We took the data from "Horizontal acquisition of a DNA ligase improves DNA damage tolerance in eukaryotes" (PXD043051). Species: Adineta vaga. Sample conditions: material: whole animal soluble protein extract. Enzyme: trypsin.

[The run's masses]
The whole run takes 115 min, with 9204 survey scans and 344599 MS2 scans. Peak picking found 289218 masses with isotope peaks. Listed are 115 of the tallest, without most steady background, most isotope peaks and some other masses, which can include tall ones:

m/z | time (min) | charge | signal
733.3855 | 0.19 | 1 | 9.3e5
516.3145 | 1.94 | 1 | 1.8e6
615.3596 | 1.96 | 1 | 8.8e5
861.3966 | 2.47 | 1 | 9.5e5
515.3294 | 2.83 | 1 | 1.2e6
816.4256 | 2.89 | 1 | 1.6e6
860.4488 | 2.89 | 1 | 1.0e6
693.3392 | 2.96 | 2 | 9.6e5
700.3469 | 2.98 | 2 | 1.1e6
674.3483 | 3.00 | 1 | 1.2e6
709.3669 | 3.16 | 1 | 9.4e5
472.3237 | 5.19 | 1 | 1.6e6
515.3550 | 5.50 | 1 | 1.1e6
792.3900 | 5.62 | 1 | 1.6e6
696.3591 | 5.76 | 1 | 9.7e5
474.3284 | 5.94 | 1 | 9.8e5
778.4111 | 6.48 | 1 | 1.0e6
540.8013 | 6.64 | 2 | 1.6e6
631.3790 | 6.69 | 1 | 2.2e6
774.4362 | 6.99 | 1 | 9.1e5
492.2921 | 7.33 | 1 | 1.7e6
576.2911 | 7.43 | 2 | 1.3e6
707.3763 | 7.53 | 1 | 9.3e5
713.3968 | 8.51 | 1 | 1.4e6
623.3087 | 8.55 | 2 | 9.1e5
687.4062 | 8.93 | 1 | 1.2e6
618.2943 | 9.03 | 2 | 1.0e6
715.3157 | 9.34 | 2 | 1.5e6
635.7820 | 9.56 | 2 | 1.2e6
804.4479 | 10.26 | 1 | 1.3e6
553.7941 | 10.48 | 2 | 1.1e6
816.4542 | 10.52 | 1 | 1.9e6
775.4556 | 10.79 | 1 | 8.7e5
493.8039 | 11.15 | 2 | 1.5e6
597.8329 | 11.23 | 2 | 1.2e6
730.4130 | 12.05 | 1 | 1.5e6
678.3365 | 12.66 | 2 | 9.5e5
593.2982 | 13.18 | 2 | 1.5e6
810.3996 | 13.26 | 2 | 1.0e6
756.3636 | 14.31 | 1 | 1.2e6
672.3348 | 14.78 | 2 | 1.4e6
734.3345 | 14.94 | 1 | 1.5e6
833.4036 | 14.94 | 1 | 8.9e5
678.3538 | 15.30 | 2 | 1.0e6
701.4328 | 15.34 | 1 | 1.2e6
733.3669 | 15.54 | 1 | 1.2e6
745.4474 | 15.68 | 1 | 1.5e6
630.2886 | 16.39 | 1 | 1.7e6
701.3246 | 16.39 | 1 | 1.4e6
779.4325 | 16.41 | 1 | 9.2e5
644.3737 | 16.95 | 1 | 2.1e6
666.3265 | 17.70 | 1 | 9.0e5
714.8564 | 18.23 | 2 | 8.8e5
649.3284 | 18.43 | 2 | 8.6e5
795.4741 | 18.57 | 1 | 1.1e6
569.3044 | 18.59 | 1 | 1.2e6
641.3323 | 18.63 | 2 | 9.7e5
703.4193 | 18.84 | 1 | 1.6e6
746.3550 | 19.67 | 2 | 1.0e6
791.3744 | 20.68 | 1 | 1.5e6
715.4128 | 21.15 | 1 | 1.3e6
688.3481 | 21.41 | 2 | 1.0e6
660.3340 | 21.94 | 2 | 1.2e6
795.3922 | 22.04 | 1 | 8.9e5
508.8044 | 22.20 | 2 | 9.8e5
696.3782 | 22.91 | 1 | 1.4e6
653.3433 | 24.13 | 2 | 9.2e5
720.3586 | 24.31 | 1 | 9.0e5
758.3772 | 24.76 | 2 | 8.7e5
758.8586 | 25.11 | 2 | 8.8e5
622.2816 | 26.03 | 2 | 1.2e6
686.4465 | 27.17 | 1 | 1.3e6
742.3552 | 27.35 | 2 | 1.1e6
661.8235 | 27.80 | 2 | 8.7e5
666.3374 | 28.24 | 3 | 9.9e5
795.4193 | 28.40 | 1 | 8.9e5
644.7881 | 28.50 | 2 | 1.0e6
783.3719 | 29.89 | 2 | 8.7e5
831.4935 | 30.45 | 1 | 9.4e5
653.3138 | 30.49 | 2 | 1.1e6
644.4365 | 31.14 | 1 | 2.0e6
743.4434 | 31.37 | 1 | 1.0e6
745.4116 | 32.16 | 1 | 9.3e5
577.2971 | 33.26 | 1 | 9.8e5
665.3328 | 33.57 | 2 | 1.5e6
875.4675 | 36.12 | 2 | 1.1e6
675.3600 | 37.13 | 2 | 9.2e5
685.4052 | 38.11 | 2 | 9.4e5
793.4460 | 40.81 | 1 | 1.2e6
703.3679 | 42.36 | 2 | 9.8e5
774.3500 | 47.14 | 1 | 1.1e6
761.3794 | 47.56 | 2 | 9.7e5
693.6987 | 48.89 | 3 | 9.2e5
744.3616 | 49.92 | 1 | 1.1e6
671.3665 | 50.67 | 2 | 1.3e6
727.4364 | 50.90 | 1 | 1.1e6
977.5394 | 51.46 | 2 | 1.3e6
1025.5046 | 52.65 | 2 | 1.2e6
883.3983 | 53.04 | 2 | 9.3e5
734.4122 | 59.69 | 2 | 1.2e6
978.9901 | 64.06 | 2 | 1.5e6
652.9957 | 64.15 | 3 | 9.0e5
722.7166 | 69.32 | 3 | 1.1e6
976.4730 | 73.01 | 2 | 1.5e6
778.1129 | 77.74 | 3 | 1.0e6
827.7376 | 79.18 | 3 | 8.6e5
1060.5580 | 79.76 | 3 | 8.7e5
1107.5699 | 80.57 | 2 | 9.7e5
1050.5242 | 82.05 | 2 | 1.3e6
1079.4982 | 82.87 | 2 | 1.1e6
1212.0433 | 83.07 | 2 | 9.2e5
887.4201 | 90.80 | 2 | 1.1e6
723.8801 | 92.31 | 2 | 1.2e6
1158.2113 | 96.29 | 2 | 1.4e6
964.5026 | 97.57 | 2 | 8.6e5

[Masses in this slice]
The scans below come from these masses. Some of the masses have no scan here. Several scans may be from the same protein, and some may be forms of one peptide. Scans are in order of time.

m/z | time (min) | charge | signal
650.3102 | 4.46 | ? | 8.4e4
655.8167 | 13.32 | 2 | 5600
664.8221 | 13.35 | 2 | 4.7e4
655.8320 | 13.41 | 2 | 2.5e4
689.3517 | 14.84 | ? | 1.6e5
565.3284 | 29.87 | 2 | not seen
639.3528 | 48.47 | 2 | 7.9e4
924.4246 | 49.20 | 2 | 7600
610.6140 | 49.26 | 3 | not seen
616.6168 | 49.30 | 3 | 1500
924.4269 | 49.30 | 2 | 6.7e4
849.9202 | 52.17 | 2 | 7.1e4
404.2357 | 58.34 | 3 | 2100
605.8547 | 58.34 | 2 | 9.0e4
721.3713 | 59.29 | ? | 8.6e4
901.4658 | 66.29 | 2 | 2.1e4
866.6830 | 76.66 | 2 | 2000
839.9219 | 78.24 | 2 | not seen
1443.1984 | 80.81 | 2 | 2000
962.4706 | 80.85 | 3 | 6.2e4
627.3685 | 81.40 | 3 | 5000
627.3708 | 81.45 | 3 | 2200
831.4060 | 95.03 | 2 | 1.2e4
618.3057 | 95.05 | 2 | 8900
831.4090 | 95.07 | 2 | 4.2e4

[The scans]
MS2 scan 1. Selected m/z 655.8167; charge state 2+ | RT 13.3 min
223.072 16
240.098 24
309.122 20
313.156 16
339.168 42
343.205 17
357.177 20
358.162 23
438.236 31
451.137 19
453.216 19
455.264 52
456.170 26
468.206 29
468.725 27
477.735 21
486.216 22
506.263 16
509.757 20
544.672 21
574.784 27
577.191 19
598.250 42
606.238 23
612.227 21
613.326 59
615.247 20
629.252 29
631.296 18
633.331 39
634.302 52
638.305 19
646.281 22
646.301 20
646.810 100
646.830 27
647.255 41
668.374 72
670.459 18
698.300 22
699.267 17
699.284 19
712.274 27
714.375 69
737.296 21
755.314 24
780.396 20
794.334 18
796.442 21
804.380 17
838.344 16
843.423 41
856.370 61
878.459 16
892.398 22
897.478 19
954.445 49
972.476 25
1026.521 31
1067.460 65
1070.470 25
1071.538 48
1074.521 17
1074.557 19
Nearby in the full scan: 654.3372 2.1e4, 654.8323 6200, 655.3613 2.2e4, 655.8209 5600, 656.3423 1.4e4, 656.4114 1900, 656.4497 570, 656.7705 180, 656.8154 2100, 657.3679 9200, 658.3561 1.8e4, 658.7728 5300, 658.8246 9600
Labelled peaks: 223.072 b_2-NH3; 240.098 b_2; 339.168 b_3; 357.177 internal TGTP; 358.162 internal VEE; 438.236 y_4-NH3; 455.264 y_4; 468.206 b_4; 477.735 y_9-H2O++; 613.326 y_6; 646.810 p-H2O++; 698.300 b_6; 714.375 y_7; 737.296 b_7-H2O; 755.314 b_7; 838.344 b_8-H2O; 843.423 y_8; 856.370 b_8; 954.445 y_9-H2O; 972.476 y_9; 1067.460 b_10; 1071.538 y_10
Candidate peptides:
#1 QE(-18.01)VEETGTPNPK | 0.80
#2 QEVE(-18.01)ETGTPNPK | 0.05
The doubt is over which residue is modified.
Source protein: Class II aldolase/adducin N-terminal domain-containing protein (IZO911_LOCUS40332, A0A815LUC0, Adineta steineri)

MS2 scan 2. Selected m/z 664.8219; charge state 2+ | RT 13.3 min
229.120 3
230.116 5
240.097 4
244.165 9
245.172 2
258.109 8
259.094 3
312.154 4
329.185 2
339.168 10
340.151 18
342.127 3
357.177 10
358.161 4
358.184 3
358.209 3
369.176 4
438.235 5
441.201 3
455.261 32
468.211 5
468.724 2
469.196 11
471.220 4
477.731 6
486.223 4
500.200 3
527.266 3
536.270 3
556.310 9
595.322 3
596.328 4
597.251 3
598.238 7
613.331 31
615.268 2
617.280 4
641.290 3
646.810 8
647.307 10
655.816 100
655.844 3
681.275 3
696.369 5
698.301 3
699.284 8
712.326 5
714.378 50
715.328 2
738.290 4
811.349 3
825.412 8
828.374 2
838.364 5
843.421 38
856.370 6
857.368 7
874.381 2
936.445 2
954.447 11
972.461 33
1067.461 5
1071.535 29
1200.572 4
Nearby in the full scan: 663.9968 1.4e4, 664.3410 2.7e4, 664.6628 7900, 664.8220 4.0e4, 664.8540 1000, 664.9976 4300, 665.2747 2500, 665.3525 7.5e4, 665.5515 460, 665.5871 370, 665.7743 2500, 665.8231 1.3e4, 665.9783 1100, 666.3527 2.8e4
Labelled peaks: 229.120 internal EV; 230.116 a_2; 240.097 b_2-H2O; 244.165 y_2; 258.109 b_2; 259.094 internal EE; 329.185 a_3; 339.168 b_3-H2O; 340.151 b_3-NH3; 357.177 b_3; 358.161 internal EVE; 358.209 y_3; 438.235 y_4-NH3; 455.261 y_4; 468.211 b_4-H2O; 469.196 b_4-NH3; 477.731 y_9-H2O++; 486.223 b_4; 527.266 y_10-H2O++; 536.270 y_10++; 556.310 y_5; 595.322 y_6-H2O; 597.251 b_5-H2O; 598.238 b_5-NH3; 613.331 y_6; 615.268 b_5; 655.816 p-H2O++; 696.369 y_7-H2O; 698.301 b_6-H2O; 699.284 b_6-NH3; 714.378 y_7; 825.412 y_8-H2O; 843.421 y_8; 856.370 b_8-H2O; 874.381 b_8; 954.447 y_9-H2O; 972.461 y_9; 1067.461 b_10-H2O; 1071.535 y_10; 1200.572 y_11
Candidate peptides:
#1 QEVEETGTPNPK | 0.99
Source protein: Class II aldolase/adducin N-terminal domain-containing protein (IZO911_LOCUS40332, A0A815LUC0, Adineta steineri)

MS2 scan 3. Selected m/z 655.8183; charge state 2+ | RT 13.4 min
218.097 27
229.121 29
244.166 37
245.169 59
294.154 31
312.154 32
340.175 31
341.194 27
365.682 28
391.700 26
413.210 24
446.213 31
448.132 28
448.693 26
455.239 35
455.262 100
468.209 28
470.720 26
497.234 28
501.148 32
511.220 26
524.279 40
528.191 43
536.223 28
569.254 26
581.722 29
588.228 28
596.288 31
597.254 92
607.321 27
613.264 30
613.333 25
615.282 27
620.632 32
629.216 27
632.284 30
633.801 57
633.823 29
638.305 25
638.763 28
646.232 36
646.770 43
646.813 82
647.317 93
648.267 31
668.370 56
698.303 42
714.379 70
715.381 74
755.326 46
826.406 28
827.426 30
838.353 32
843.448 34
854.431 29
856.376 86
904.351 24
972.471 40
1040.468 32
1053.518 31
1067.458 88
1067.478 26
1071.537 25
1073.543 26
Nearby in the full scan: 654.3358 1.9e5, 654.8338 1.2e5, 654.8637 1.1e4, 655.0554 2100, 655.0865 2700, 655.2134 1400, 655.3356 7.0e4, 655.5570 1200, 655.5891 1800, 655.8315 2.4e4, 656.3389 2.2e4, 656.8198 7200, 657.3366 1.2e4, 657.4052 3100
Compared with scan 2, the neutral mass is about 18.01 Da lighter. Recurring here: scan 2's y_2, y_4, y_6, y_7, y_9 and y_10. Shifted by that mass: that scan's b_4 to 468.209, b_5 to 597.254, b_8 to 856.376.
Labelled peaks: 244.166 y_2; 413.210 y_8-H2O++; 455.262 y_4; 468.209 b_4; 597.254 b_5; 613.333 y_6; 646.813 p-H2O++; 647.317 p-H2O++ 13C; 698.303 b_6; 714.379 y_7; 755.326 b_7; 826.406 y_8-NH3; 838.353 b_8-H2O; 856.376 b_8; 972.471 y_9; 1053.518 y_10-H2O; 1067.458 b_10; 1071.537 y_10
Candidate peptides:
#1 QE(-18.01)VEETGTPNPK | 0.85
Source protein: Class II aldolase/adducin N-terminal domain-containing protein (IZO911_LOCUS40332, A0A815LUC0, Adineta steineri)

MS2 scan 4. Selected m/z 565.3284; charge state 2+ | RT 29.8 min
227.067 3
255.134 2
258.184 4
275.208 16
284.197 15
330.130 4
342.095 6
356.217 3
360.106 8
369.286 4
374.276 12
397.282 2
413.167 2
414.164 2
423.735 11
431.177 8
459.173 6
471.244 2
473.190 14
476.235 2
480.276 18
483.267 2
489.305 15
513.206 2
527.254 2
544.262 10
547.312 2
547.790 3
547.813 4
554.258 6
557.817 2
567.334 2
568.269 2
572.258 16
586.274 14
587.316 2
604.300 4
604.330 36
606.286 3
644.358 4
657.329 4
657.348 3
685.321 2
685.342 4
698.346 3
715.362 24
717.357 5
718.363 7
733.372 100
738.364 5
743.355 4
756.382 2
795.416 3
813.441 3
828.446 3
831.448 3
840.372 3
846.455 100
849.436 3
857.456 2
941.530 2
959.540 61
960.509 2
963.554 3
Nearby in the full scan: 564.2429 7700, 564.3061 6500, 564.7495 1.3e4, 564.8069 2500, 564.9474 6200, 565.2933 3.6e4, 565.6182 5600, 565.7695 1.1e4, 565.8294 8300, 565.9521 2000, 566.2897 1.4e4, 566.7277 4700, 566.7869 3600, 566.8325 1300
Labelled peaks: 258.184 y_2-NH3; 275.208 y_2; 284.197 b_3; 330.130 internal DDV; 342.095 internal EDD-H2O; 356.217 internal LIE; 360.106 internal EDD; 369.286 a_4; 374.276 y_3; 397.282 b_4; 423.735 y_7++; 459.173 internal EDDV; 471.244 internal LIED; 473.190 internal IEDD; 480.276 y_8++; 483.267 b_9-H2O++; 489.305 y_4; 604.330 y_5; 715.362 y_6-H2O; 733.372 y_6; 738.364 b_7-H2O; 756.382 b_7; 828.446 y_7-H2O; 846.455 y_7; 941.530 y_8-H2O; 959.540 y_8
Candidate peptides:
#1 GILIEDDVKK | 0.99
Source protein: Class II aldolase/adducin N-terminal domain-containing protein (IZO911_LOCUS40332, A0A815LUC0, Adineta steineri)

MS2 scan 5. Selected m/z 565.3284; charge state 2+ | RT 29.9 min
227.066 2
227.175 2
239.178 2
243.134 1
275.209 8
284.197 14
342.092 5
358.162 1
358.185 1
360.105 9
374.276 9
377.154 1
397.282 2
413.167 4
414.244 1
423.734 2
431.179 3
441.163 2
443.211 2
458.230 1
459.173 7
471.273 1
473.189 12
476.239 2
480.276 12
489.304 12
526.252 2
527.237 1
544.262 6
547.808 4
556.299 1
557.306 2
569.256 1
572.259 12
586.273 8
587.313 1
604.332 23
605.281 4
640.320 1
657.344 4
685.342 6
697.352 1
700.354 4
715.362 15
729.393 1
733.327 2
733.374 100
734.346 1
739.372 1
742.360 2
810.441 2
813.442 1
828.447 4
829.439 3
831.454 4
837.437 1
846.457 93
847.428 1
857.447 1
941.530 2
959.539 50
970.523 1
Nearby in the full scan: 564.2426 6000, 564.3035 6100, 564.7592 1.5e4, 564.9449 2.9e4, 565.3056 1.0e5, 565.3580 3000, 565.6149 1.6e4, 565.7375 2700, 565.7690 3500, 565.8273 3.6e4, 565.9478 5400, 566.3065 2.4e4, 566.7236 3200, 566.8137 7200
The same precursor as scan 4 and at about the same time. Recurring here: scan 4's y_3, y_4, y_5, y_6, y_7, y_7++, y_8 and y_8++.
Labelled peaks: 227.175 internal IL; 243.134 internal IE; 275.209 y_2; 284.197 b_3; 342.092 internal EDD-H2O; 358.162 internal IED; 358.185 y_6-H2O++; 360.105 internal EDD; 374.276 y_3; 397.282 b_4; 423.734 y_7++; 459.173 internal EDDV; 471.273 y_8-H2O++; 473.189 internal IEDD; 480.276 y_8++; 489.304 y_4; 604.332 y_5; 715.362 y_6-H2O; 733.374 y_6; 828.447 y_7-H2O; 829.439 y_7-NH3; 837.437 b_8-H2O; 846.457 y_7; 941.530 y_8-H2O; 959.539 y_8
Candidate peptides:
#1 GILIEDDVKK | 0.99
Source protein: Class II aldolase/adducin N-terminal domain-containing protein (IZO911_LOCUS40332, A0A815LUC0, Adineta steineri)

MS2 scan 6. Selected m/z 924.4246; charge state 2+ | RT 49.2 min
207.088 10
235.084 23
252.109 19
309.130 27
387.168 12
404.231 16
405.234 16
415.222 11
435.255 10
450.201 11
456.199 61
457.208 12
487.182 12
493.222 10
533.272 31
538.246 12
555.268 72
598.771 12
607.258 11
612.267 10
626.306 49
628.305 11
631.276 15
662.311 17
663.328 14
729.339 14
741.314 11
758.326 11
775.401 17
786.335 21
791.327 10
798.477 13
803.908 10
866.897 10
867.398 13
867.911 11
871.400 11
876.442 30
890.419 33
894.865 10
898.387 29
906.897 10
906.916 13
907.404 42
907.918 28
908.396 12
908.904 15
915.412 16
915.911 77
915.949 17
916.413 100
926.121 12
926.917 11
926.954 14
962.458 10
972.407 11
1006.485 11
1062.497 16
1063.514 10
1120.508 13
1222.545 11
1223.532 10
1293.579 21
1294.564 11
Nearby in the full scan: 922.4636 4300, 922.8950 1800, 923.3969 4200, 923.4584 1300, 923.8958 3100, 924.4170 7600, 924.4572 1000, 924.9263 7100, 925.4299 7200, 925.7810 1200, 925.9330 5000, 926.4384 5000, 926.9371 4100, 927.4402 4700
Labelled peaks: 235.084 b_2-NH3; 252.109 b_2; 309.130 b_3; 387.168 internal EAW; 404.231 y_3; 456.199 b_4; 533.272 y_4; 538.246 b_5-NH3; 555.268 b_5; 626.306 b_6; 662.311 y_5; 758.326 b_14++; 775.401 y_6; 786.335 b_7; 867.398 y_15++; 876.442 y_7; 915.412 p-H2O++; 915.911 p-NH3++; 916.413 p-NH3++ 13C; 972.407 b_9; 1062.497 y_9; 1222.545 y_10; 1293.579 y_11
Candidate peptides:
#1 NHGFVAC(+57.02)GETIEEAWK | 0.99
Source protein: Class II aldolase/adducin N-terminal domain-containing protein (IZO911_LOCUS40332, A0A815LUC0, Adineta steineri)

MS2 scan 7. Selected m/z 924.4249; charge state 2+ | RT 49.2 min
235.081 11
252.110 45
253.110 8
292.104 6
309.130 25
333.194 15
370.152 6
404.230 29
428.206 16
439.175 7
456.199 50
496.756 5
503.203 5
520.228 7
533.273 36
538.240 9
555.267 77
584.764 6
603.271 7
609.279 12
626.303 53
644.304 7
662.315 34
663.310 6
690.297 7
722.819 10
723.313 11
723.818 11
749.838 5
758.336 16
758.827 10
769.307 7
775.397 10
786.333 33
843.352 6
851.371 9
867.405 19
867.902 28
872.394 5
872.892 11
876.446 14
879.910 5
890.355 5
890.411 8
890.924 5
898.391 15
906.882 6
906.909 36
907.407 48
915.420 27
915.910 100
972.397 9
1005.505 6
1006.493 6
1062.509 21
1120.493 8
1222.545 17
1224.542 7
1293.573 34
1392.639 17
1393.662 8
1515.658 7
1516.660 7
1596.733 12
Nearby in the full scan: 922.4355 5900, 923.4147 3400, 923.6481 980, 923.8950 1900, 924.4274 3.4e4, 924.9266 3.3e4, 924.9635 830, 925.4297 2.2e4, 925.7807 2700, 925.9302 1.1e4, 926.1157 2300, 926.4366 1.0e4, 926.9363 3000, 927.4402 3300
Same precursor as scan 6 and at about the same time. Recurring here: that scan's y_4, y_5, y_6, y_7, y_9, y_10, y_11 and y_15++.
Labelled peaks: 235.081 b_2-NH3; 252.110 b_2; 292.104 b_3-NH3; 309.130 b_3; 333.194 y_2; 404.230 y_3; 428.206 a_4; 439.175 b_4-NH3; 456.199 b_4; 533.273 y_4; 538.240 b_5-NH3; 555.267 b_5; 584.764 b_11-H2O++; 603.271 y_10-NH3++; 609.279 b_6-NH3; 626.303 b_6; 644.304 y_5-H2O; 662.315 y_5; 722.819 b_13++; 758.336 b_14++; 769.307 b_7-NH3; 775.397 y_6; 786.333 b_7; 843.352 b_8; 851.371 b_15++; 867.405 y_15++; 867.902 y_15++ 13C; 876.446 y_7; 915.420 p-H2O++; 915.910 p-NH3++; 972.397 b_9; 1005.505 y_8; 1062.509 y_9; 1222.545 y_10; 1293.573 y_11; 1392.639 y_12; 1515.658 b_14; 1516.660 b_14 13C; 1596.733 y_14
Candidate peptides:
#1 NHGFVAC(+57.02)GETIEEAWK | 0.99
Source protein: Class II aldolase/adducin N-terminal domain-containing protein (IZO911_LOCUS40332, A0A815LUC0, Adineta steineri)

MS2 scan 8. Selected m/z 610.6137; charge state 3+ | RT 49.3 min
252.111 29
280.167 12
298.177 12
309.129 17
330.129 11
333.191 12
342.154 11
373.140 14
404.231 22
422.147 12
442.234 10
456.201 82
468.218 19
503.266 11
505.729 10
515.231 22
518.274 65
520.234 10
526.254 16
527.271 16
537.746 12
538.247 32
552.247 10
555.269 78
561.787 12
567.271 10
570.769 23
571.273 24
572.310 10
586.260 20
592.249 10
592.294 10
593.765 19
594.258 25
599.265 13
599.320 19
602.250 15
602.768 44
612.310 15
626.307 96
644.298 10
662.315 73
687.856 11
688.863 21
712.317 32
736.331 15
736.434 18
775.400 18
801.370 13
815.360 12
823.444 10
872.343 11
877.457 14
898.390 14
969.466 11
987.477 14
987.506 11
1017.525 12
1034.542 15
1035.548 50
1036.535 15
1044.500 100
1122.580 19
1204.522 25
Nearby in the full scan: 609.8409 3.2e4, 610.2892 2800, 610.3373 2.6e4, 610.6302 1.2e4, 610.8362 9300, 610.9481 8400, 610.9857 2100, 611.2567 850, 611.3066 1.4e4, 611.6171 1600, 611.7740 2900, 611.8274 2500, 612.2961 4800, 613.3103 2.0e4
Compared with scan 6, the neutral mass is about 18.02 Da lighter. Shared peaks include scan 6's b_2, b_3, b_4, b_5, b_6, y_3, y_5 and y_6. Moved by the same mass: scan 6's y_9 to 1044.500, y_10 to 1204.522.
Labelled peaks: 252.111 b_2; 309.129 b_3; 330.129 internal EEA; 333.191 y_2; 342.154 internal HGF; 404.231 y_3; 456.201 b_4; 527.271 a_5; 538.247 b_5-NH3; 555.269 b_5; 593.765 y_10-H2O++; 594.258 y_10-NH3++; 602.768 y_10++; 626.307 b_6; 644.298 y_5-H2O; 662.315 y_5; 775.400 y_6; 969.466 y_8-H2O; 987.477 y_8; 1044.500 y_9; 1204.522 y_10
Candidate peptides:
#1 NHGFVAC(+57.02)GET(-18.01)IEEAWK | 0.60
#2 NHGFVAC(+57.02)GE(-18.01)TIEEAWK | 0.30
The doubt is over which residue is modified.
Source protein: Class II aldolase/adducin N-terminal domain-containing protein (IZO911_LOCUS40332, A0A815LUC0, Adineta steineri)

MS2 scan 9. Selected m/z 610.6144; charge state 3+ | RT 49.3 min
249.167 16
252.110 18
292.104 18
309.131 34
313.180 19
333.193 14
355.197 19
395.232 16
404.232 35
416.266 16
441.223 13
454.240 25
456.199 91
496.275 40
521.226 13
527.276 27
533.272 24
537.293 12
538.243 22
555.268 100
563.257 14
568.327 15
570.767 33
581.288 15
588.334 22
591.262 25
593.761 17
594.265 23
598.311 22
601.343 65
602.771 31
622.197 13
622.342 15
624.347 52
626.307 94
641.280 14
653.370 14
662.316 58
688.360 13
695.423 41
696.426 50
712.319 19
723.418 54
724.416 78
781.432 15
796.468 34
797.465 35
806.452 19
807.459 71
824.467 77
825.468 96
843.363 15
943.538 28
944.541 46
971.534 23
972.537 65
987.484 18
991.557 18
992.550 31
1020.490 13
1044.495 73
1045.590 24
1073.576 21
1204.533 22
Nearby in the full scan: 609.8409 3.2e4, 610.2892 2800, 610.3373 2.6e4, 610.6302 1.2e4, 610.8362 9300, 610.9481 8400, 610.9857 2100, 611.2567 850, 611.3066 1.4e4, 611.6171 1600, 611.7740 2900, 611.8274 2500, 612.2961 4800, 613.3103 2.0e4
Relative to scan 6, the neutral mass is about 18.01 Da lighter. Shared peaks include that scan's b_2, b_3, b_4, b_5, b_6, y_3, y_4 and y_5. Shifted by that mass: that scan's y_9 to 1044.495, y_10 to 1204.533.
Labelled peaks: 252.110 b_2; 292.104 b_3-NH3; 309.131 b_3; 333.193 y_2; 404.232 y_3; 441.223 internal HGFV; 456.199 b_4; 527.276 a_5; 533.272 y_4; 538.243 b_5-NH3; 555.268 b_5; 593.761 y_10-H2O++; 594.265 y_10-H2O++ 13C; 598.311 a_6; 602.771 y_10++; 626.307 b_6; 662.316 y_5; 843.363 b_8; 987.484 y_8; 1044.495 y_9; 1204.533 y_10
Candidate peptides:
#1 NHGFVAC(+57.02)GET(-18.01)IEEAWK | 0.60
#2 NHGFVAC(+57.02)GE(-18.01)TIEEAWK | 0.30
The doubt is over which residue is modified.
Source protein: Class II aldolase/adducin N-terminal domain-containing protein (IZO911_LOCUS40332, A0A815LUC0, Adineta steineri)

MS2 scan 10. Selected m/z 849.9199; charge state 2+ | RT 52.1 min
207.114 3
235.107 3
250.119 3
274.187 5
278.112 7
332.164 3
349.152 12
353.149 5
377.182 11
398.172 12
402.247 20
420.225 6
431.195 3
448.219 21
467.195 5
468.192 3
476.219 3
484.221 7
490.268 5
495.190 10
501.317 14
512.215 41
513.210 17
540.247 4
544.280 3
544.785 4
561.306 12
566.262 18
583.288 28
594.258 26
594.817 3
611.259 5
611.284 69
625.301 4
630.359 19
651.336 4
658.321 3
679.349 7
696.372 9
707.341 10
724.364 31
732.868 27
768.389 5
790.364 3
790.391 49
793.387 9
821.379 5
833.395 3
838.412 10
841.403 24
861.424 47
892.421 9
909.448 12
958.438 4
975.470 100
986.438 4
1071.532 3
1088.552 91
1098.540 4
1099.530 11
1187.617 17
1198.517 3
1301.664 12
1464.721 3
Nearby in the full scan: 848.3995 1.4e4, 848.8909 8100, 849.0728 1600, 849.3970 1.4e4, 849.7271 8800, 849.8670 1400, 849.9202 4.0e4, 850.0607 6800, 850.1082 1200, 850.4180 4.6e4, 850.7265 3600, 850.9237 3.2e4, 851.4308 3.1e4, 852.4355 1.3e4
Labelled peaks: 207.114 a_2; 235.107 b_2; 250.119 internal YN-CO; 274.187 y_2; 278.112 internal YN; 349.152 internal AYN; 377.182 internal YNV; 398.172 b_3; 402.247 y_3; 448.219 internal AYNV; 484.221 a_4; 490.268 internal YNVI; 495.190 b_4-NH3; 501.317 y_4; 512.215 b_4; 544.785 y_9++; 583.288 a_5; 594.258 b_5-NH3; 611.284 b_5; 630.359 y_5; 651.336 y_11++; 696.372 a_6; 707.341 b_6-NH3; 724.364 b_6; 732.868 y_12++; 768.389 y_13++; 790.391 y_6; 821.379 b_7-NH3; 838.412 b_7; 841.403 p-NH3++; 861.424 y_7; 892.421 b_8-NH3; 909.448 b_8; 958.438 y_8-NH3; 975.470 y_8; 1071.532 y_9-NH3; 1088.552 y_9; 1187.617 y_10; 1198.517 b_10; 1301.664 y_11; 1464.721 y_12
Candidate peptides:
#1 YAYNVINAC(+57.02)EVQVR | 0.99
Source protein: Class II aldolase/adducin N-terminal domain-containing protein (IZO911_LOCUS40332, A0A815LUC0, Adineta steineri)

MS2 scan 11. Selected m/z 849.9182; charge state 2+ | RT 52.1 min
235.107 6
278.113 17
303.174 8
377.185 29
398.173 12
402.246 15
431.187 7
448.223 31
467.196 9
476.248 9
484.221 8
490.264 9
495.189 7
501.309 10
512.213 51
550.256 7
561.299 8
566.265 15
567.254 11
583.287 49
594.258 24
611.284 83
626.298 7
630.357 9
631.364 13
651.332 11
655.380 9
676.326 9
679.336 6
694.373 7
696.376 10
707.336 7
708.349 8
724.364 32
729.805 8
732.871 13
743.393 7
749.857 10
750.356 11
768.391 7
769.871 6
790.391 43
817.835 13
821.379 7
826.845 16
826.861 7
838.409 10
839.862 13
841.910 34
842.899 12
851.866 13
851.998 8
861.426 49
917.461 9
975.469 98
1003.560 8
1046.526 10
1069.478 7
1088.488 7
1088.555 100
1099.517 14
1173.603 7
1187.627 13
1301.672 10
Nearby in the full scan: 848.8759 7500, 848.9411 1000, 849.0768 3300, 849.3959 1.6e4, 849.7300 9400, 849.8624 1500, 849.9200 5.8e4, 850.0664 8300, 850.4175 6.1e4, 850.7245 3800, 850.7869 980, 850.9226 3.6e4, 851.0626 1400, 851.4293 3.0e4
Same precursor as scan 10 and at about the same time. Recurring here: that scan's y_7, y_8, y_9, y_10, y_11, y_11++, y_12++ and y_13++.
Labelled peaks: 235.107 b_2; 278.113 internal YN; 377.185 internal YNV; 398.173 b_3; 402.246 y_3; 484.221 a_4; 490.264 internal YNVI; 495.189 b_4-NH3; 501.309 y_4; 512.213 b_4; 583.287 a_5; 594.258 b_5-NH3; 611.284 b_5; 630.357 y_5; 651.332 y_11++; 696.376 a_6; 707.336 b_6-NH3; 724.364 b_6; 732.871 y_12++; 768.391 y_13++; 790.391 y_6; 821.379 b_7-NH3; 838.409 b_7; 861.426 y_7; 975.469 y_8; 1069.478 b_9; 1088.555 y_9; 1187.627 y_10; 1301.672 y_11
Candidate peptides:
#1 YAYNVINAC(+57.02)EVQVR | 0.99
Source protein: Class II aldolase/adducin N-terminal domain-containing protein (IZO911_LOCUS40332, A0A815LUC0, Adineta steineri)

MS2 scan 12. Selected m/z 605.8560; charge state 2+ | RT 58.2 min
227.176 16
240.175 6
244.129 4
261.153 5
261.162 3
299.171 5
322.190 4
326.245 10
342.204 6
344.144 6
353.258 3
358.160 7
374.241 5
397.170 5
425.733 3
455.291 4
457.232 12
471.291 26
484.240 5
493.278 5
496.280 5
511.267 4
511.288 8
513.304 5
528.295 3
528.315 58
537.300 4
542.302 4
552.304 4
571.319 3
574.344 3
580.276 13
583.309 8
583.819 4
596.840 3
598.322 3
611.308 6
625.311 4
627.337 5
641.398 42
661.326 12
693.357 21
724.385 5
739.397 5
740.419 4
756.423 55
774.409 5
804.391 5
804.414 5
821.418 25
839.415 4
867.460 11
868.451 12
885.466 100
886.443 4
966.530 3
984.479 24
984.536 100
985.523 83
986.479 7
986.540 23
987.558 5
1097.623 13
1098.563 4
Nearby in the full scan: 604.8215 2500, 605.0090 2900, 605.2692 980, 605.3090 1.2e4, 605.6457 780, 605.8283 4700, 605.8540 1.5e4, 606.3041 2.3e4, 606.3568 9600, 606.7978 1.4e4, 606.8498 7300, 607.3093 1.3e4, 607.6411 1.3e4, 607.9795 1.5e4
Labelled peaks: 227.176 b_2; 244.129 y_2-NH3; 261.153 y_2; 326.245 b_3; 342.204 internal LVE; 344.144 internal VED; 358.160 internal EDL; 374.241 y_3; 455.291 b_4; 457.232 internal LVED; 471.291 y_4; 511.288 y_5-NH3; 528.315 y_5; 552.304 b_5-H2O; 641.398 y_6; 739.397 y_7-NH3; 740.419 b_7; 756.423 y_7; 867.460 y_8-H2O; 868.451 y_8-NH3; 885.466 y_8; 966.530 y_9-H2O; 984.536 y_9; 1097.623 y_10
Candidate peptides:
#1 LLVEDLGPINK | 0.99
Source protein: Class II aldolase/adducin N-terminal domain-containing protein (IZO911_LOCUS40332, A0A815LUC0, Adineta steineri)

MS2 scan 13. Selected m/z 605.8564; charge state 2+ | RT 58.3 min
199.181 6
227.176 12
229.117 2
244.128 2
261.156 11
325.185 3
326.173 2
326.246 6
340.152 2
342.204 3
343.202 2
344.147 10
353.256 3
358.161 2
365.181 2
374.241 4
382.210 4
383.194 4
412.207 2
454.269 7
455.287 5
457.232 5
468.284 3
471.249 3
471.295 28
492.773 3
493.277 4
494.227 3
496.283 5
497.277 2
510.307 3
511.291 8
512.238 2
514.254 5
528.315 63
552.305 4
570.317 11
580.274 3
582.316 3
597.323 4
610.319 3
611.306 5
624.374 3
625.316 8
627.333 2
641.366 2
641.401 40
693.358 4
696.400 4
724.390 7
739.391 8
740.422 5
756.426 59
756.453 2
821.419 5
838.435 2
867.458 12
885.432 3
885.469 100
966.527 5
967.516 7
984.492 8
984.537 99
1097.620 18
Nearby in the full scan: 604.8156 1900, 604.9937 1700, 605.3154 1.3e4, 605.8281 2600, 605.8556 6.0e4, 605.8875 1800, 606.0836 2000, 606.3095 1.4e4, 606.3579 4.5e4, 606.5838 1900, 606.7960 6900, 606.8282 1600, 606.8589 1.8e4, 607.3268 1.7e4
The same precursor as scan 12 and at about the same time. Shared peaks include scan 12's y_3, y_4, y_5, y_6, y_7, y_8, y_9 and y_10.
Labelled peaks: 199.181 a_2; 227.176 b_2; 229.117 internal VE; 244.128 y_2-NH3; 261.156 y_2; 326.246 b_3; 340.152 internal EDL-H2O; 342.204 internal LVE; 344.147 internal VED; 358.161 internal EDL; 374.241 y_3; 382.210 internal GPIN; 383.194 internal DLGP; 454.269 y_4-NH3; 455.287 b_4; 457.232 internal LVED; 471.295 y_4; 492.773 y_9++; 493.277 y_9++ 13C; 511.291 y_5-NH3; 528.315 y_5; 552.305 b_5-H2O; 570.317 b_5; 624.374 y_6-NH3; 641.401 y_6; 739.391 y_7-NH3; 740.422 b_7; 756.426 y_7; 867.458 y_8-H2O; 885.469 y_8; 966.527 y_9-H2O; 967.516 y_9-NH3; 984.537 y_9; 1097.620 y_10
Candidate peptides:
#1 LLVEDLGPINK | 0.99
Source protein: Class II aldolase/adducin N-terminal domain-containing protein (IZO911_LOCUS40332, A0A815LUC0, Adineta steineri)

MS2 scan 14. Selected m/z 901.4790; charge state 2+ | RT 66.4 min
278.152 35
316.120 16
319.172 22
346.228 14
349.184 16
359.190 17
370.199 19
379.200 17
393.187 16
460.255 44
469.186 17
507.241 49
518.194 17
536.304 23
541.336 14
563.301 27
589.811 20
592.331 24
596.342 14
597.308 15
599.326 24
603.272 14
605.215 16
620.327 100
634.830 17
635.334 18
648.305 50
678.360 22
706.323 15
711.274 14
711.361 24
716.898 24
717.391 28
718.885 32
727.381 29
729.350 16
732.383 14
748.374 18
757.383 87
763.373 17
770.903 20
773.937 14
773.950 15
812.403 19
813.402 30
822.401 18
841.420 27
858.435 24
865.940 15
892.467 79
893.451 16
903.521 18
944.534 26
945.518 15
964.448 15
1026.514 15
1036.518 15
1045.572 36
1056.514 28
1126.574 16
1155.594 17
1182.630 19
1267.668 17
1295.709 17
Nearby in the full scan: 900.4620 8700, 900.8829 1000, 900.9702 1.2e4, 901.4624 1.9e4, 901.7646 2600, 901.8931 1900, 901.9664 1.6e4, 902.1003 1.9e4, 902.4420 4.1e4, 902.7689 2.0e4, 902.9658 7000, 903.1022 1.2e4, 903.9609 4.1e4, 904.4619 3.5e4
Labelled peaks: 278.152 y_2; 349.184 y_3; 507.241 b_4; 563.301 b_10++; 589.811 b_11-H2O++; 592.331 a_5; 620.327 b_5; 716.898 y_14++; 727.381 b_14++; 757.383 b_6; 858.435 b_7; 892.467 p-H2O++; 944.534 y_10; 1026.514 b_9; 1045.572 y_11; 1182.630 y_12; 1267.668 b_12; 1295.709 y_13
Candidate peptides:
#1 C(+39.99)IIHLHTPAVAAVSAMK | 0.70
Source protein: Class II aldolase/adducin N-terminal domain-containing protein (IZO911_LOCUS40332, A0A815LUC0, Adineta steineri), if the peptide is right

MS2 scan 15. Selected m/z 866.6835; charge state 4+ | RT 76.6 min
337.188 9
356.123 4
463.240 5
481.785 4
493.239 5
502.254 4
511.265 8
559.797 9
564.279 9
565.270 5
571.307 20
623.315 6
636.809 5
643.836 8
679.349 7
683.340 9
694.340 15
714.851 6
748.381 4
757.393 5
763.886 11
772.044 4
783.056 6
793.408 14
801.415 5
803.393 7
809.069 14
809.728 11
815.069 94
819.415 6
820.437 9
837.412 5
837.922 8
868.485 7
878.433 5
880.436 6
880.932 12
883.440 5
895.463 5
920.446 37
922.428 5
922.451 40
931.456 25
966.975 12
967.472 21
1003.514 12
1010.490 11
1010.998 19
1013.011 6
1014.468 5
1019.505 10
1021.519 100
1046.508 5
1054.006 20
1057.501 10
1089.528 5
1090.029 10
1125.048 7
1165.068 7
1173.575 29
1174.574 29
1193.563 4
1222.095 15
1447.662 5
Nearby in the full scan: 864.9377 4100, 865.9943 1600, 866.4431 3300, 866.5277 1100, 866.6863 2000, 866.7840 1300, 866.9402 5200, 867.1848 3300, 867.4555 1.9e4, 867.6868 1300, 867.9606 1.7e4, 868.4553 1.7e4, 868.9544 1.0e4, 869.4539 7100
Labelled peaks: 337.188 internal PPAA; 502.254 b_9-H2O++; 511.265 b_9++; 623.315 y_5; 643.836 b_12++; 679.349 b_13++; 694.340 b_6; 763.886 y_13++; 793.408 b_7; 815.069 y_23+++; 837.412 y_14++; 880.932 y_15++; 920.446 y_8; 922.451 b_8; 931.456 y_16++; 966.975 y_17++; 967.472 y_17++ 13C; 1003.514 b_9-H2O; 1010.490 y_18++; 1010.998 y_18++ 13C; 1021.519 b_9; 1054.006 y_19++; 1057.501 y_9; 1089.528 y_20++; 1090.029 y_20++ 13C; 1125.048 y_21++; 1165.068 y_22-NH3++; 1173.575 y_22++; 1222.095 y_23++
Candidate peptides:
#1 STTFKD(+14.02)VEVPPAASSATSFVEQLHPEAYSPTR | 0.70
#2 STTFK(+14.02)DVEVPPAASSATSFVEQLHPEAYSPTR | 0.15
The doubt is over which residue is modified.
Source protein: Class II aldolase/adducin N-terminal domain-containing protein (IZO911_LOCUS40332, A0A815LUC0, Adineta steineri)

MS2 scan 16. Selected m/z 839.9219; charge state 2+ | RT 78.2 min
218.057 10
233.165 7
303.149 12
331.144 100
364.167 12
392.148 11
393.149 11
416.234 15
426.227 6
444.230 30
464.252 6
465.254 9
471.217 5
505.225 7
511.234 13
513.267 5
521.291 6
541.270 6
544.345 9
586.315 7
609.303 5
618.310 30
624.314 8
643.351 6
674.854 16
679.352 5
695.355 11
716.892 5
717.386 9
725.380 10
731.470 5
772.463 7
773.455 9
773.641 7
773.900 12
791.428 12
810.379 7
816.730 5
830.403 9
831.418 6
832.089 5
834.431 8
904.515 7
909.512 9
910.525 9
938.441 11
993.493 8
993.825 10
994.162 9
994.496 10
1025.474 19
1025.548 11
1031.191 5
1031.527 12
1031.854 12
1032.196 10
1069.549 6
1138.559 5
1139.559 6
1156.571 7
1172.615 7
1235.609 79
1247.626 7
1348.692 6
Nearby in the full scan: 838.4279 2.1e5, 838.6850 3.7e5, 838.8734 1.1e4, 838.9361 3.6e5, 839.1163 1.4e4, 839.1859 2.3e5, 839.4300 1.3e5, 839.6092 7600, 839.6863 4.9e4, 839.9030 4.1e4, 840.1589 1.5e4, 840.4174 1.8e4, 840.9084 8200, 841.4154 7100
Labelled peaks: 218.057 b_2; 303.149 a_3; 331.144 b_3; 364.167 y_3; 416.234 a_4; 444.230 b_4; 511.234 y_4; 609.303 y_11-H2O++; 618.310 y_11++; 624.314 y_5; 674.854 y_12++; 695.355 y_6; 810.379 y_7; 938.441 y_8; 1025.474 y_9; 1138.559 y_10; 1139.559 y_10 13C; 1235.609 y_11; 1348.692 y_12
Candidate peptides:
#1 C(+57.02)GLLPLSQDALFC(+57.02)GK | 0.99
Source protein: Class II aldolase/adducin N-terminal domain-containing protein (IZO911_LOCUS40332, A0A815LUC0, Adineta steineri)

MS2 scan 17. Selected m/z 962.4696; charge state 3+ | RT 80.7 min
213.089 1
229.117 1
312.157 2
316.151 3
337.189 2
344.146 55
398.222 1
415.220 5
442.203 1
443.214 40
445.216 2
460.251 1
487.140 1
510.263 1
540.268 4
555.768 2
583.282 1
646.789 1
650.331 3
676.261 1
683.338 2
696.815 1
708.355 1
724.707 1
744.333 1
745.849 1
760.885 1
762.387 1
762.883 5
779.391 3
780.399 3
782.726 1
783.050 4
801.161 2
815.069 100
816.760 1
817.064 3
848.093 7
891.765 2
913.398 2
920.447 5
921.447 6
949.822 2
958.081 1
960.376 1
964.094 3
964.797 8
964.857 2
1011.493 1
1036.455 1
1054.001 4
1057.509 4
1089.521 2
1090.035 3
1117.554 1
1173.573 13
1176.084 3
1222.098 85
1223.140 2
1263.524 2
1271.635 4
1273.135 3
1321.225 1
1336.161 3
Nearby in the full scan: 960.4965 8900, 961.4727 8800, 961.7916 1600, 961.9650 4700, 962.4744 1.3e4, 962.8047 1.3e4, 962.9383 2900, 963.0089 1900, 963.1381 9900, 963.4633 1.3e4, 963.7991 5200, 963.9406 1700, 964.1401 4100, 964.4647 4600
Labelled peaks: 229.117 internal VE; 312.157 y_5++; 316.151 a_3; 337.189 internal PPAA; 344.146 b_3; 415.220 a_4; 443.214 b_4; 460.251 y_4; 540.268 b_5; 708.355 b_7; 779.391 b_8; 848.093 y_24+++; 920.447 y_8; 1054.001 y_19++; 1057.509 y_9; 1089.521 y_20++; 1173.573 y_22++; 1222.098 y_23++; 1271.635 y_24++; 1336.161 y_25++
Candidate peptides:
#1 DVEVPPAASSATSFVEQLHPEAYSPTR | 0.90
Source protein: Class II aldolase/adducin N-terminal domain-containing protein (IZO911_LOCUS40332, A0A815LUC0, Adineta steineri)

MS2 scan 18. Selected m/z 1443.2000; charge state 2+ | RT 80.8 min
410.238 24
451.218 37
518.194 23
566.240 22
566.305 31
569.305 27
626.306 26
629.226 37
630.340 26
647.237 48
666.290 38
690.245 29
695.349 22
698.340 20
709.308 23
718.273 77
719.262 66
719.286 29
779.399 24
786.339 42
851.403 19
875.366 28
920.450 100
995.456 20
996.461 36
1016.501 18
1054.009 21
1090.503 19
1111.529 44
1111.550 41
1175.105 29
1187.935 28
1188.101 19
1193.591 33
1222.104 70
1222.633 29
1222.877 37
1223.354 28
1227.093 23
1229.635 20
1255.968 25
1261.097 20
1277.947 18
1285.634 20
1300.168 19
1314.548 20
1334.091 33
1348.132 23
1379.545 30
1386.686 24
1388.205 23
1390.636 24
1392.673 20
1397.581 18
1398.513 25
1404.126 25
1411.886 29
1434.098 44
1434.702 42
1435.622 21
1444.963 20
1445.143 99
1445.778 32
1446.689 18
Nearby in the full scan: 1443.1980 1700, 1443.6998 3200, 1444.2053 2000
The same neutral mass as scan 17, at another charge and at about the same time. Shared peaks include that scan's b_8, y_8, y_19++ and y_23++.
Labelled peaks: 779.399 b_8; 920.450 y_8; 1054.009 y_19++; 1222.104 y_23++; 1434.702 p-NH3++
Candidate peptides:
#1 DVEVPPAASSATSFVEQLHPEAYSPTR | 0.60
Source protein: Class II aldolase/adducin N-terminal domain-containing protein (IZO911_LOCUS40332, A0A815LUC0, Adineta steineri), if the peptide is right

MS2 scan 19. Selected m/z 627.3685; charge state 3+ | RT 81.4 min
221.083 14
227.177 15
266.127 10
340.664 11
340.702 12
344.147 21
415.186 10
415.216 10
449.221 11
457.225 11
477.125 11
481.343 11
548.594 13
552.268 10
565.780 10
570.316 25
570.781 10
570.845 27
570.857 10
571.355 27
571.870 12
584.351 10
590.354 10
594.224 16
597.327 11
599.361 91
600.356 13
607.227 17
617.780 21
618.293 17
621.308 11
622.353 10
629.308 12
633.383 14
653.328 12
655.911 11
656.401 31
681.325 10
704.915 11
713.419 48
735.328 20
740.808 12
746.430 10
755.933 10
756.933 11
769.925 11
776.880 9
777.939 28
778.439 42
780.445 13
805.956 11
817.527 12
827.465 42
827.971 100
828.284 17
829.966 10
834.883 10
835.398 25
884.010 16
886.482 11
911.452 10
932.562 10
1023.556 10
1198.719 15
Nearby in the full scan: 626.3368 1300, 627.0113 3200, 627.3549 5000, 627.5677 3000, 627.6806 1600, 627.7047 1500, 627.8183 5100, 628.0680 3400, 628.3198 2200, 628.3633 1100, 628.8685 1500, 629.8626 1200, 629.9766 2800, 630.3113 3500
Labelled peaks: 227.177 b_2; 344.147 internal VED; 415.186 internal EDLG; 570.316 b_5; 570.845 y_9++; 599.361 y_10++; 655.911 y_11++; 704.915 y_12-NH3++; 713.419 y_12++; 777.939 y_13++; 778.439 y_13++ 13C; 827.465 y_14++; 884.010 y_15++; 932.562 b_9-H2O
Candidate peptides:
#1 LLVEDLGPINK(+57.02)VMILR | 0.30
Source protein: Class II aldolase/adducin N-terminal domain-containing protein (IZO911_LOCUS40332, A0A815LUC0, Adineta steineri), if the peptide is right

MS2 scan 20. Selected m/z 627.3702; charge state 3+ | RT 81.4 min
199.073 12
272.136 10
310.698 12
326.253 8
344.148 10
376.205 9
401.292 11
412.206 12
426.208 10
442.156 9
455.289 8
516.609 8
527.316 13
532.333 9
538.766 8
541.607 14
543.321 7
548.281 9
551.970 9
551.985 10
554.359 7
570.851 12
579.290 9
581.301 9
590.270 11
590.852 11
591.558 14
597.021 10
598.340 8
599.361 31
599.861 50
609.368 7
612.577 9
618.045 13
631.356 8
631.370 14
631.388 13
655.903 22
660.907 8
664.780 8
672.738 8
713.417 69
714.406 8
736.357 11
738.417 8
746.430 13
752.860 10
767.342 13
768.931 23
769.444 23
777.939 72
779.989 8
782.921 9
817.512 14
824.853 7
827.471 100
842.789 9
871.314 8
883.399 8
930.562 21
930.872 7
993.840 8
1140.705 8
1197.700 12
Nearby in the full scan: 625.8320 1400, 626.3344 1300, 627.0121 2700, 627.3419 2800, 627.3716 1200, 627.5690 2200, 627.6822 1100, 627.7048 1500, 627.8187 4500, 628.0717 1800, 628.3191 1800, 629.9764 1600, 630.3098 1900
Against scan 13, the neutral mass is about 669.39 Da heavier. Shared peaks include that scan's b_4. Shifted by that mass, divided by the ion's charge: that scan's y_2 to 930.562 (y_7 here), y_4 to 1140.705 (y_9 here), y_5 to 1197.700 (y_10 here), y_9++ to 827.471 (y_14++ here).
Labelled peaks: 344.148 internal VED; 401.292 y_3; 455.289 b_4; 532.333 y_4; 551.985 y_14+++; 570.851 y_9++; 590.852 y_10-NH3++; 599.361 y_10++; 631.388 y_5; 655.903 y_11++; 713.417 y_12++; 768.931 y_13-H2O++; 777.939 y_13++; 827.471 y_14++; 930.562 y_7; 1140.705 y_9; 1197.700 y_10
Candidate peptides:
#1 LLVEDLGPINK(+57.02)VMILR | 0.75
Source protein: Class II aldolase/adducin N-terminal domain-containing protein (IZO911_LOCUS40332, A0A815LUC0, Adineta steineri), if the peptide is right

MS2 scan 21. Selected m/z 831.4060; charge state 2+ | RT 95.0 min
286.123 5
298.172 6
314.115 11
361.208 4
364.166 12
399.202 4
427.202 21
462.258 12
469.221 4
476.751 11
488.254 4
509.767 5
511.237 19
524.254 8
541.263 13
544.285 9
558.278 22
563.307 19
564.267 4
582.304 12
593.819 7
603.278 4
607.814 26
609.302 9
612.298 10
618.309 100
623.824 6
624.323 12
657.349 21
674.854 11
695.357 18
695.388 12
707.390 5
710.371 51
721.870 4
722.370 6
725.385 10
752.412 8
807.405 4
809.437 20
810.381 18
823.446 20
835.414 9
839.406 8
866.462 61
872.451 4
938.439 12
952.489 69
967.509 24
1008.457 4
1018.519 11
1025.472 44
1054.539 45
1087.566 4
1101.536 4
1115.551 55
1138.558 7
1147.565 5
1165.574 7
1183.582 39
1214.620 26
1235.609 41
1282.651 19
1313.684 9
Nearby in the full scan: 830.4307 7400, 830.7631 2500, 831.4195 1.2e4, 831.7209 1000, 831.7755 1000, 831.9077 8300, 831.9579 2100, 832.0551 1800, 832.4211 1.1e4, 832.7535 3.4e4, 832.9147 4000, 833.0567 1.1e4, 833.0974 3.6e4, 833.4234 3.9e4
Compared with scan 16, this peptide measures about 17.03 Da lighter. Shared peaks include that scan's y_6, y_7, y_8, y_9, y_10, y_11, y_11++ and y_12++. Shifted by that mass: that scan's b_3 to 314.115, b_4 to 427.202.
Labelled peaks: 286.123 a_3; 314.115 b_3; 364.166 y_3; 427.202 b_4; 511.237 y_4; 524.254 b_5; 541.263 internal PLSQD; 609.302 y_11-H2O++; 612.298 internal PLSQDA; 618.309 y_11++; 624.323 y_5; 674.854 y_12++; 695.357 y_6; 810.381 y_7; 835.414 b_8-NH3; 938.439 y_8; 1008.457 y_9-NH3; 1025.472 y_9; 1138.558 y_10; 1235.609 y_11
Candidate peptides:
#1 C(+39.99)GLLPLSQDALFC(+57.02)GK | 0.70
Source protein: Class II aldolase/adducin N-terminal domain-containing protein (IZO911_LOCUS40332, A0A815LUC0, Adineta steineri), if the peptide is right

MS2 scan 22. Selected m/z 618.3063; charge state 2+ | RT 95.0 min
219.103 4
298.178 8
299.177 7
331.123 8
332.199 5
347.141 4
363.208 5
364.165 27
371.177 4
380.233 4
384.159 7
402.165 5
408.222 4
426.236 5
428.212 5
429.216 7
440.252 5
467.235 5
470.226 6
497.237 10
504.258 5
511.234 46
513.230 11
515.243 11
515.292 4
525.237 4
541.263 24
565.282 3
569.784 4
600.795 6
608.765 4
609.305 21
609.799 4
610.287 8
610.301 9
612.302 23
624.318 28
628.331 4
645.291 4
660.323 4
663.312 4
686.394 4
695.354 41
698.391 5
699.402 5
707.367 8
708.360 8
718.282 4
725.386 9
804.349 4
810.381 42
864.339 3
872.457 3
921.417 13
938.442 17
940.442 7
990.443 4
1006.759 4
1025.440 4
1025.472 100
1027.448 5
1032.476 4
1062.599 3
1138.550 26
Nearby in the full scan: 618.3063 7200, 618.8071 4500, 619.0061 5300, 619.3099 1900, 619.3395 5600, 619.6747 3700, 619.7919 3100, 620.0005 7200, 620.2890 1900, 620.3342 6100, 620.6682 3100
Relative to scan 16, this peptide measures about 443.23 Da lighter. Shared peaks include scan 16's y_3, y_4, y_5, y_6, y_7, y_8, y_9 and y_10.
Labelled peaks: 298.178 b_3; 331.123 internal SQD; 332.199 internal ALF; 347.141 y_3-NH3; 364.165 y_3; 402.165 internal SQDA; 408.222 b_4-H2O; 426.236 b_4; 428.212 internal QDAL; 511.234 y_4; 541.263 b_5; 569.784 y_10++; 609.305 p-H2O++; 609.799 p-NH3++; 612.302 b_6; 624.318 y_5; 695.354 y_6; 707.367 b_7-H2O; 708.360 b_7-NH3; 725.386 b_7; 810.381 y_7; 872.457 b_8; 921.417 y_8-NH3; 938.442 y_8; 1025.472 y_9; 1032.476 b_9; 1138.550 y_10
Candidate peptides:
#1 PLSQDALFC(+57.02)GK | 0.99
Source protein: Class II aldolase/adducin N-terminal domain-containing protein (IZO911_LOCUS40332, A0A815LUC0, Adineta steineri)

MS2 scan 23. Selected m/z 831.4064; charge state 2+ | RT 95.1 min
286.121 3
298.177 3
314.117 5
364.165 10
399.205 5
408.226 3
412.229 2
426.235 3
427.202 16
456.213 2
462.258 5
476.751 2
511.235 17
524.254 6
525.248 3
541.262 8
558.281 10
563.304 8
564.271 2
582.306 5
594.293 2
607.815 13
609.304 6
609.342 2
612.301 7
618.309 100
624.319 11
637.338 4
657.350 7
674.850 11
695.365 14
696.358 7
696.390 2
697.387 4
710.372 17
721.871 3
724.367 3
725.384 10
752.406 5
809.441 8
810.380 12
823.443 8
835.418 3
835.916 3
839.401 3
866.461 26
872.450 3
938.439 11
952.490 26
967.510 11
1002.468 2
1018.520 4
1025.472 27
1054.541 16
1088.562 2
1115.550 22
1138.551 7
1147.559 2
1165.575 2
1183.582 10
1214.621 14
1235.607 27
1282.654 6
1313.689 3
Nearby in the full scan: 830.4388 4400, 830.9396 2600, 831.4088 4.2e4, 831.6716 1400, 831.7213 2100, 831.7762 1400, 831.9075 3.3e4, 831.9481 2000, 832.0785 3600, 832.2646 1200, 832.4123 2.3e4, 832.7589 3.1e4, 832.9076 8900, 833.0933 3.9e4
Against scan 16, the neutral mass is about 17.03 Da lighter. The peaks in common include scan 16's y_5, y_7, y_8, y_9, y_10, y_11, y_11++ and y_12++. Moved by the same mass: that scan's b_3 to 314.117, b_4 to 427.202.
Labelled peaks: 286.121 a_3; 298.177 internal PLS; 314.117 b_3; 364.165 y_3; 399.205 a_4; 426.235 internal PLSQ; 427.202 b_4; 511.235 y_4; 524.254 b_5; 541.262 internal PLSQD; 609.304 y_11-H2O++; 609.342 a_6; 612.301 internal PLSQDA; 618.309 y_11++; 624.319 y_5; 637.338 b_6; 674.850 y_12++; 724.367 b_7; 810.380 y_7; 938.439 y_8; 1025.472 y_9; 1138.551 y_10; 1235.607 y_11
Candidate peptides:
#1 C(+39.99)GLLPLSQDALFC(+57.02)GK | 0.70
Source protein: Class II aldolase/adducin N-terminal domain-containing protein (IZO911_LOCUS40332, A0A815LUC0, Adineta steineri), if the peptide is right

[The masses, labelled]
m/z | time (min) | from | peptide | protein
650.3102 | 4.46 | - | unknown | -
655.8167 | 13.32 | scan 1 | QE(-18.01)VEETGTPNPK (site uncertain) | Class II aldolase/adducin N-terminal domain-containing protein (A0A815LUC0)
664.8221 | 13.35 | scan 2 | QEVEETGTPNPK | Class II aldolase/adducin N-terminal domain-containing protein (A0A815LUC0)
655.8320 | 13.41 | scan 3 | QE(-18.01)VEETGTPNPK | Class II aldolase/adducin N-terminal domain-containing protein (A0A815LUC0)
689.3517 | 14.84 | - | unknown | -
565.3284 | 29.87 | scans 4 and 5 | GILIEDDVKK | Class II aldolase/adducin N-terminal domain-containing protein (A0A815LUC0)
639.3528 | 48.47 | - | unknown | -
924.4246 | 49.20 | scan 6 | NHGFVAC(+57.02)GETIEEAWK | Class II aldolase/adducin N-terminal domain-containing protein (A0A815LUC0)
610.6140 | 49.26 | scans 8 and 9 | NHGFVAC(+57.02)GET(-18.01)IEEAWK (site uncertain) | Class II aldolase/adducin N-terminal domain-containing protein (A0A815LUC0)
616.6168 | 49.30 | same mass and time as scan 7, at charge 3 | NHGFVAC(+57.02)GETIEEAWK | Class II aldolase/adducin N-terminal domain-containing protein (A0A815LUC0)
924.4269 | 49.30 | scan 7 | NHGFVAC(+57.02)GETIEEAWK | Class II aldolase/adducin N-terminal domain-containing protein (A0A815LUC0)
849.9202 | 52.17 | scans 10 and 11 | YAYNVINAC(+57.02)EVQVR | Class II aldolase/adducin N-terminal domain-containing protein (A0A815LUC0)
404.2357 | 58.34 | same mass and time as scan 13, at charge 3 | LLVEDLGPINK | Class II aldolase/adducin N-terminal domain-containing protein (A0A815LUC0)
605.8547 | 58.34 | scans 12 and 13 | LLVEDLGPINK | Class II aldolase/adducin N-terminal domain-containing protein (A0A815LUC0)
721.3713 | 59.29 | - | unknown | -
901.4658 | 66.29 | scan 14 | C(+39.99)IIHLHTPAVAAVSAMK (uncertain) | Class II aldolase/adducin N-terminal domain-containing protein (A0A815LUC0), if the peptide is right
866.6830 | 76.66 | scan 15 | STTFKD(+14.02)VEVPPAASSATSFVEQLHPEAYSPTR (site uncertain) | Class II aldolase/adducin N-terminal domain-containing protein (A0A815LUC0)
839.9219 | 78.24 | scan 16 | C(+57.02)GLLPLSQDALFC(+57.02)GK | Class II aldolase/adducin N-terminal domain-containing protein (A0A815LUC0)
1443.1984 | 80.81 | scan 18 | DVEVPPAASSATSFVEQLHPEAYSPTR (uncertain) | Class II aldolase/adducin N-terminal domain-containing protein (A0A815LUC0), if the peptide is right
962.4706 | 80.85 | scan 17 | DVEVPPAASSATSFVEQLHPEAYSPTR | Class II aldolase/adducin N-terminal domain-containing protein (A0A815LUC0)
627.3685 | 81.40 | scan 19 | LLVEDLGPINK(+57.02)VMILR (only a guess) | Class II aldolase/adducin N-terminal domain-containing protein (A0A815LUC0), if the peptide is right
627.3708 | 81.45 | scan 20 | LLVEDLGPINK(+57.02)VMILR (uncertain) | Class II aldolase/adducin N-terminal domain-containing protein (A0A815LUC0), if the peptide is right
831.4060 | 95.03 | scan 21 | C(+39.99)GLLPLSQDALFC(+57.02)GK (uncertain) | Class II aldolase/adducin N-terminal domain-containing protein (A0A815LUC0), if the peptide is right
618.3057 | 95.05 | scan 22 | PLSQDALFC(+57.02)GK | Class II aldolase/adducin N-terminal domain-containing protein (A0A815LUC0)
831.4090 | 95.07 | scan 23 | C(+39.99)GLLPLSQDALFC(+57.02)GK (uncertain) | Class II aldolase/adducin N-terminal domain-containing protein (A0A815LUC0), if the peptide is right

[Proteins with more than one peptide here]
- Scans 1, 2, 3, 4, 5, 6, 7, 8, 9, 10, 11, 12, 13, 15, 16, 17 and 22: 9 peptides of Class II aldolase/adducin N-terminal domain-containing protein (IZO911_LOCUS40332, A0A815LUC0, Adineta steineri). These scans cover residues 261-275, 283-303, 309-338, 411-442 and 460-471 of its 609 residues. Scans 14, 18, 19, 20, 21 and 23 may belong here too.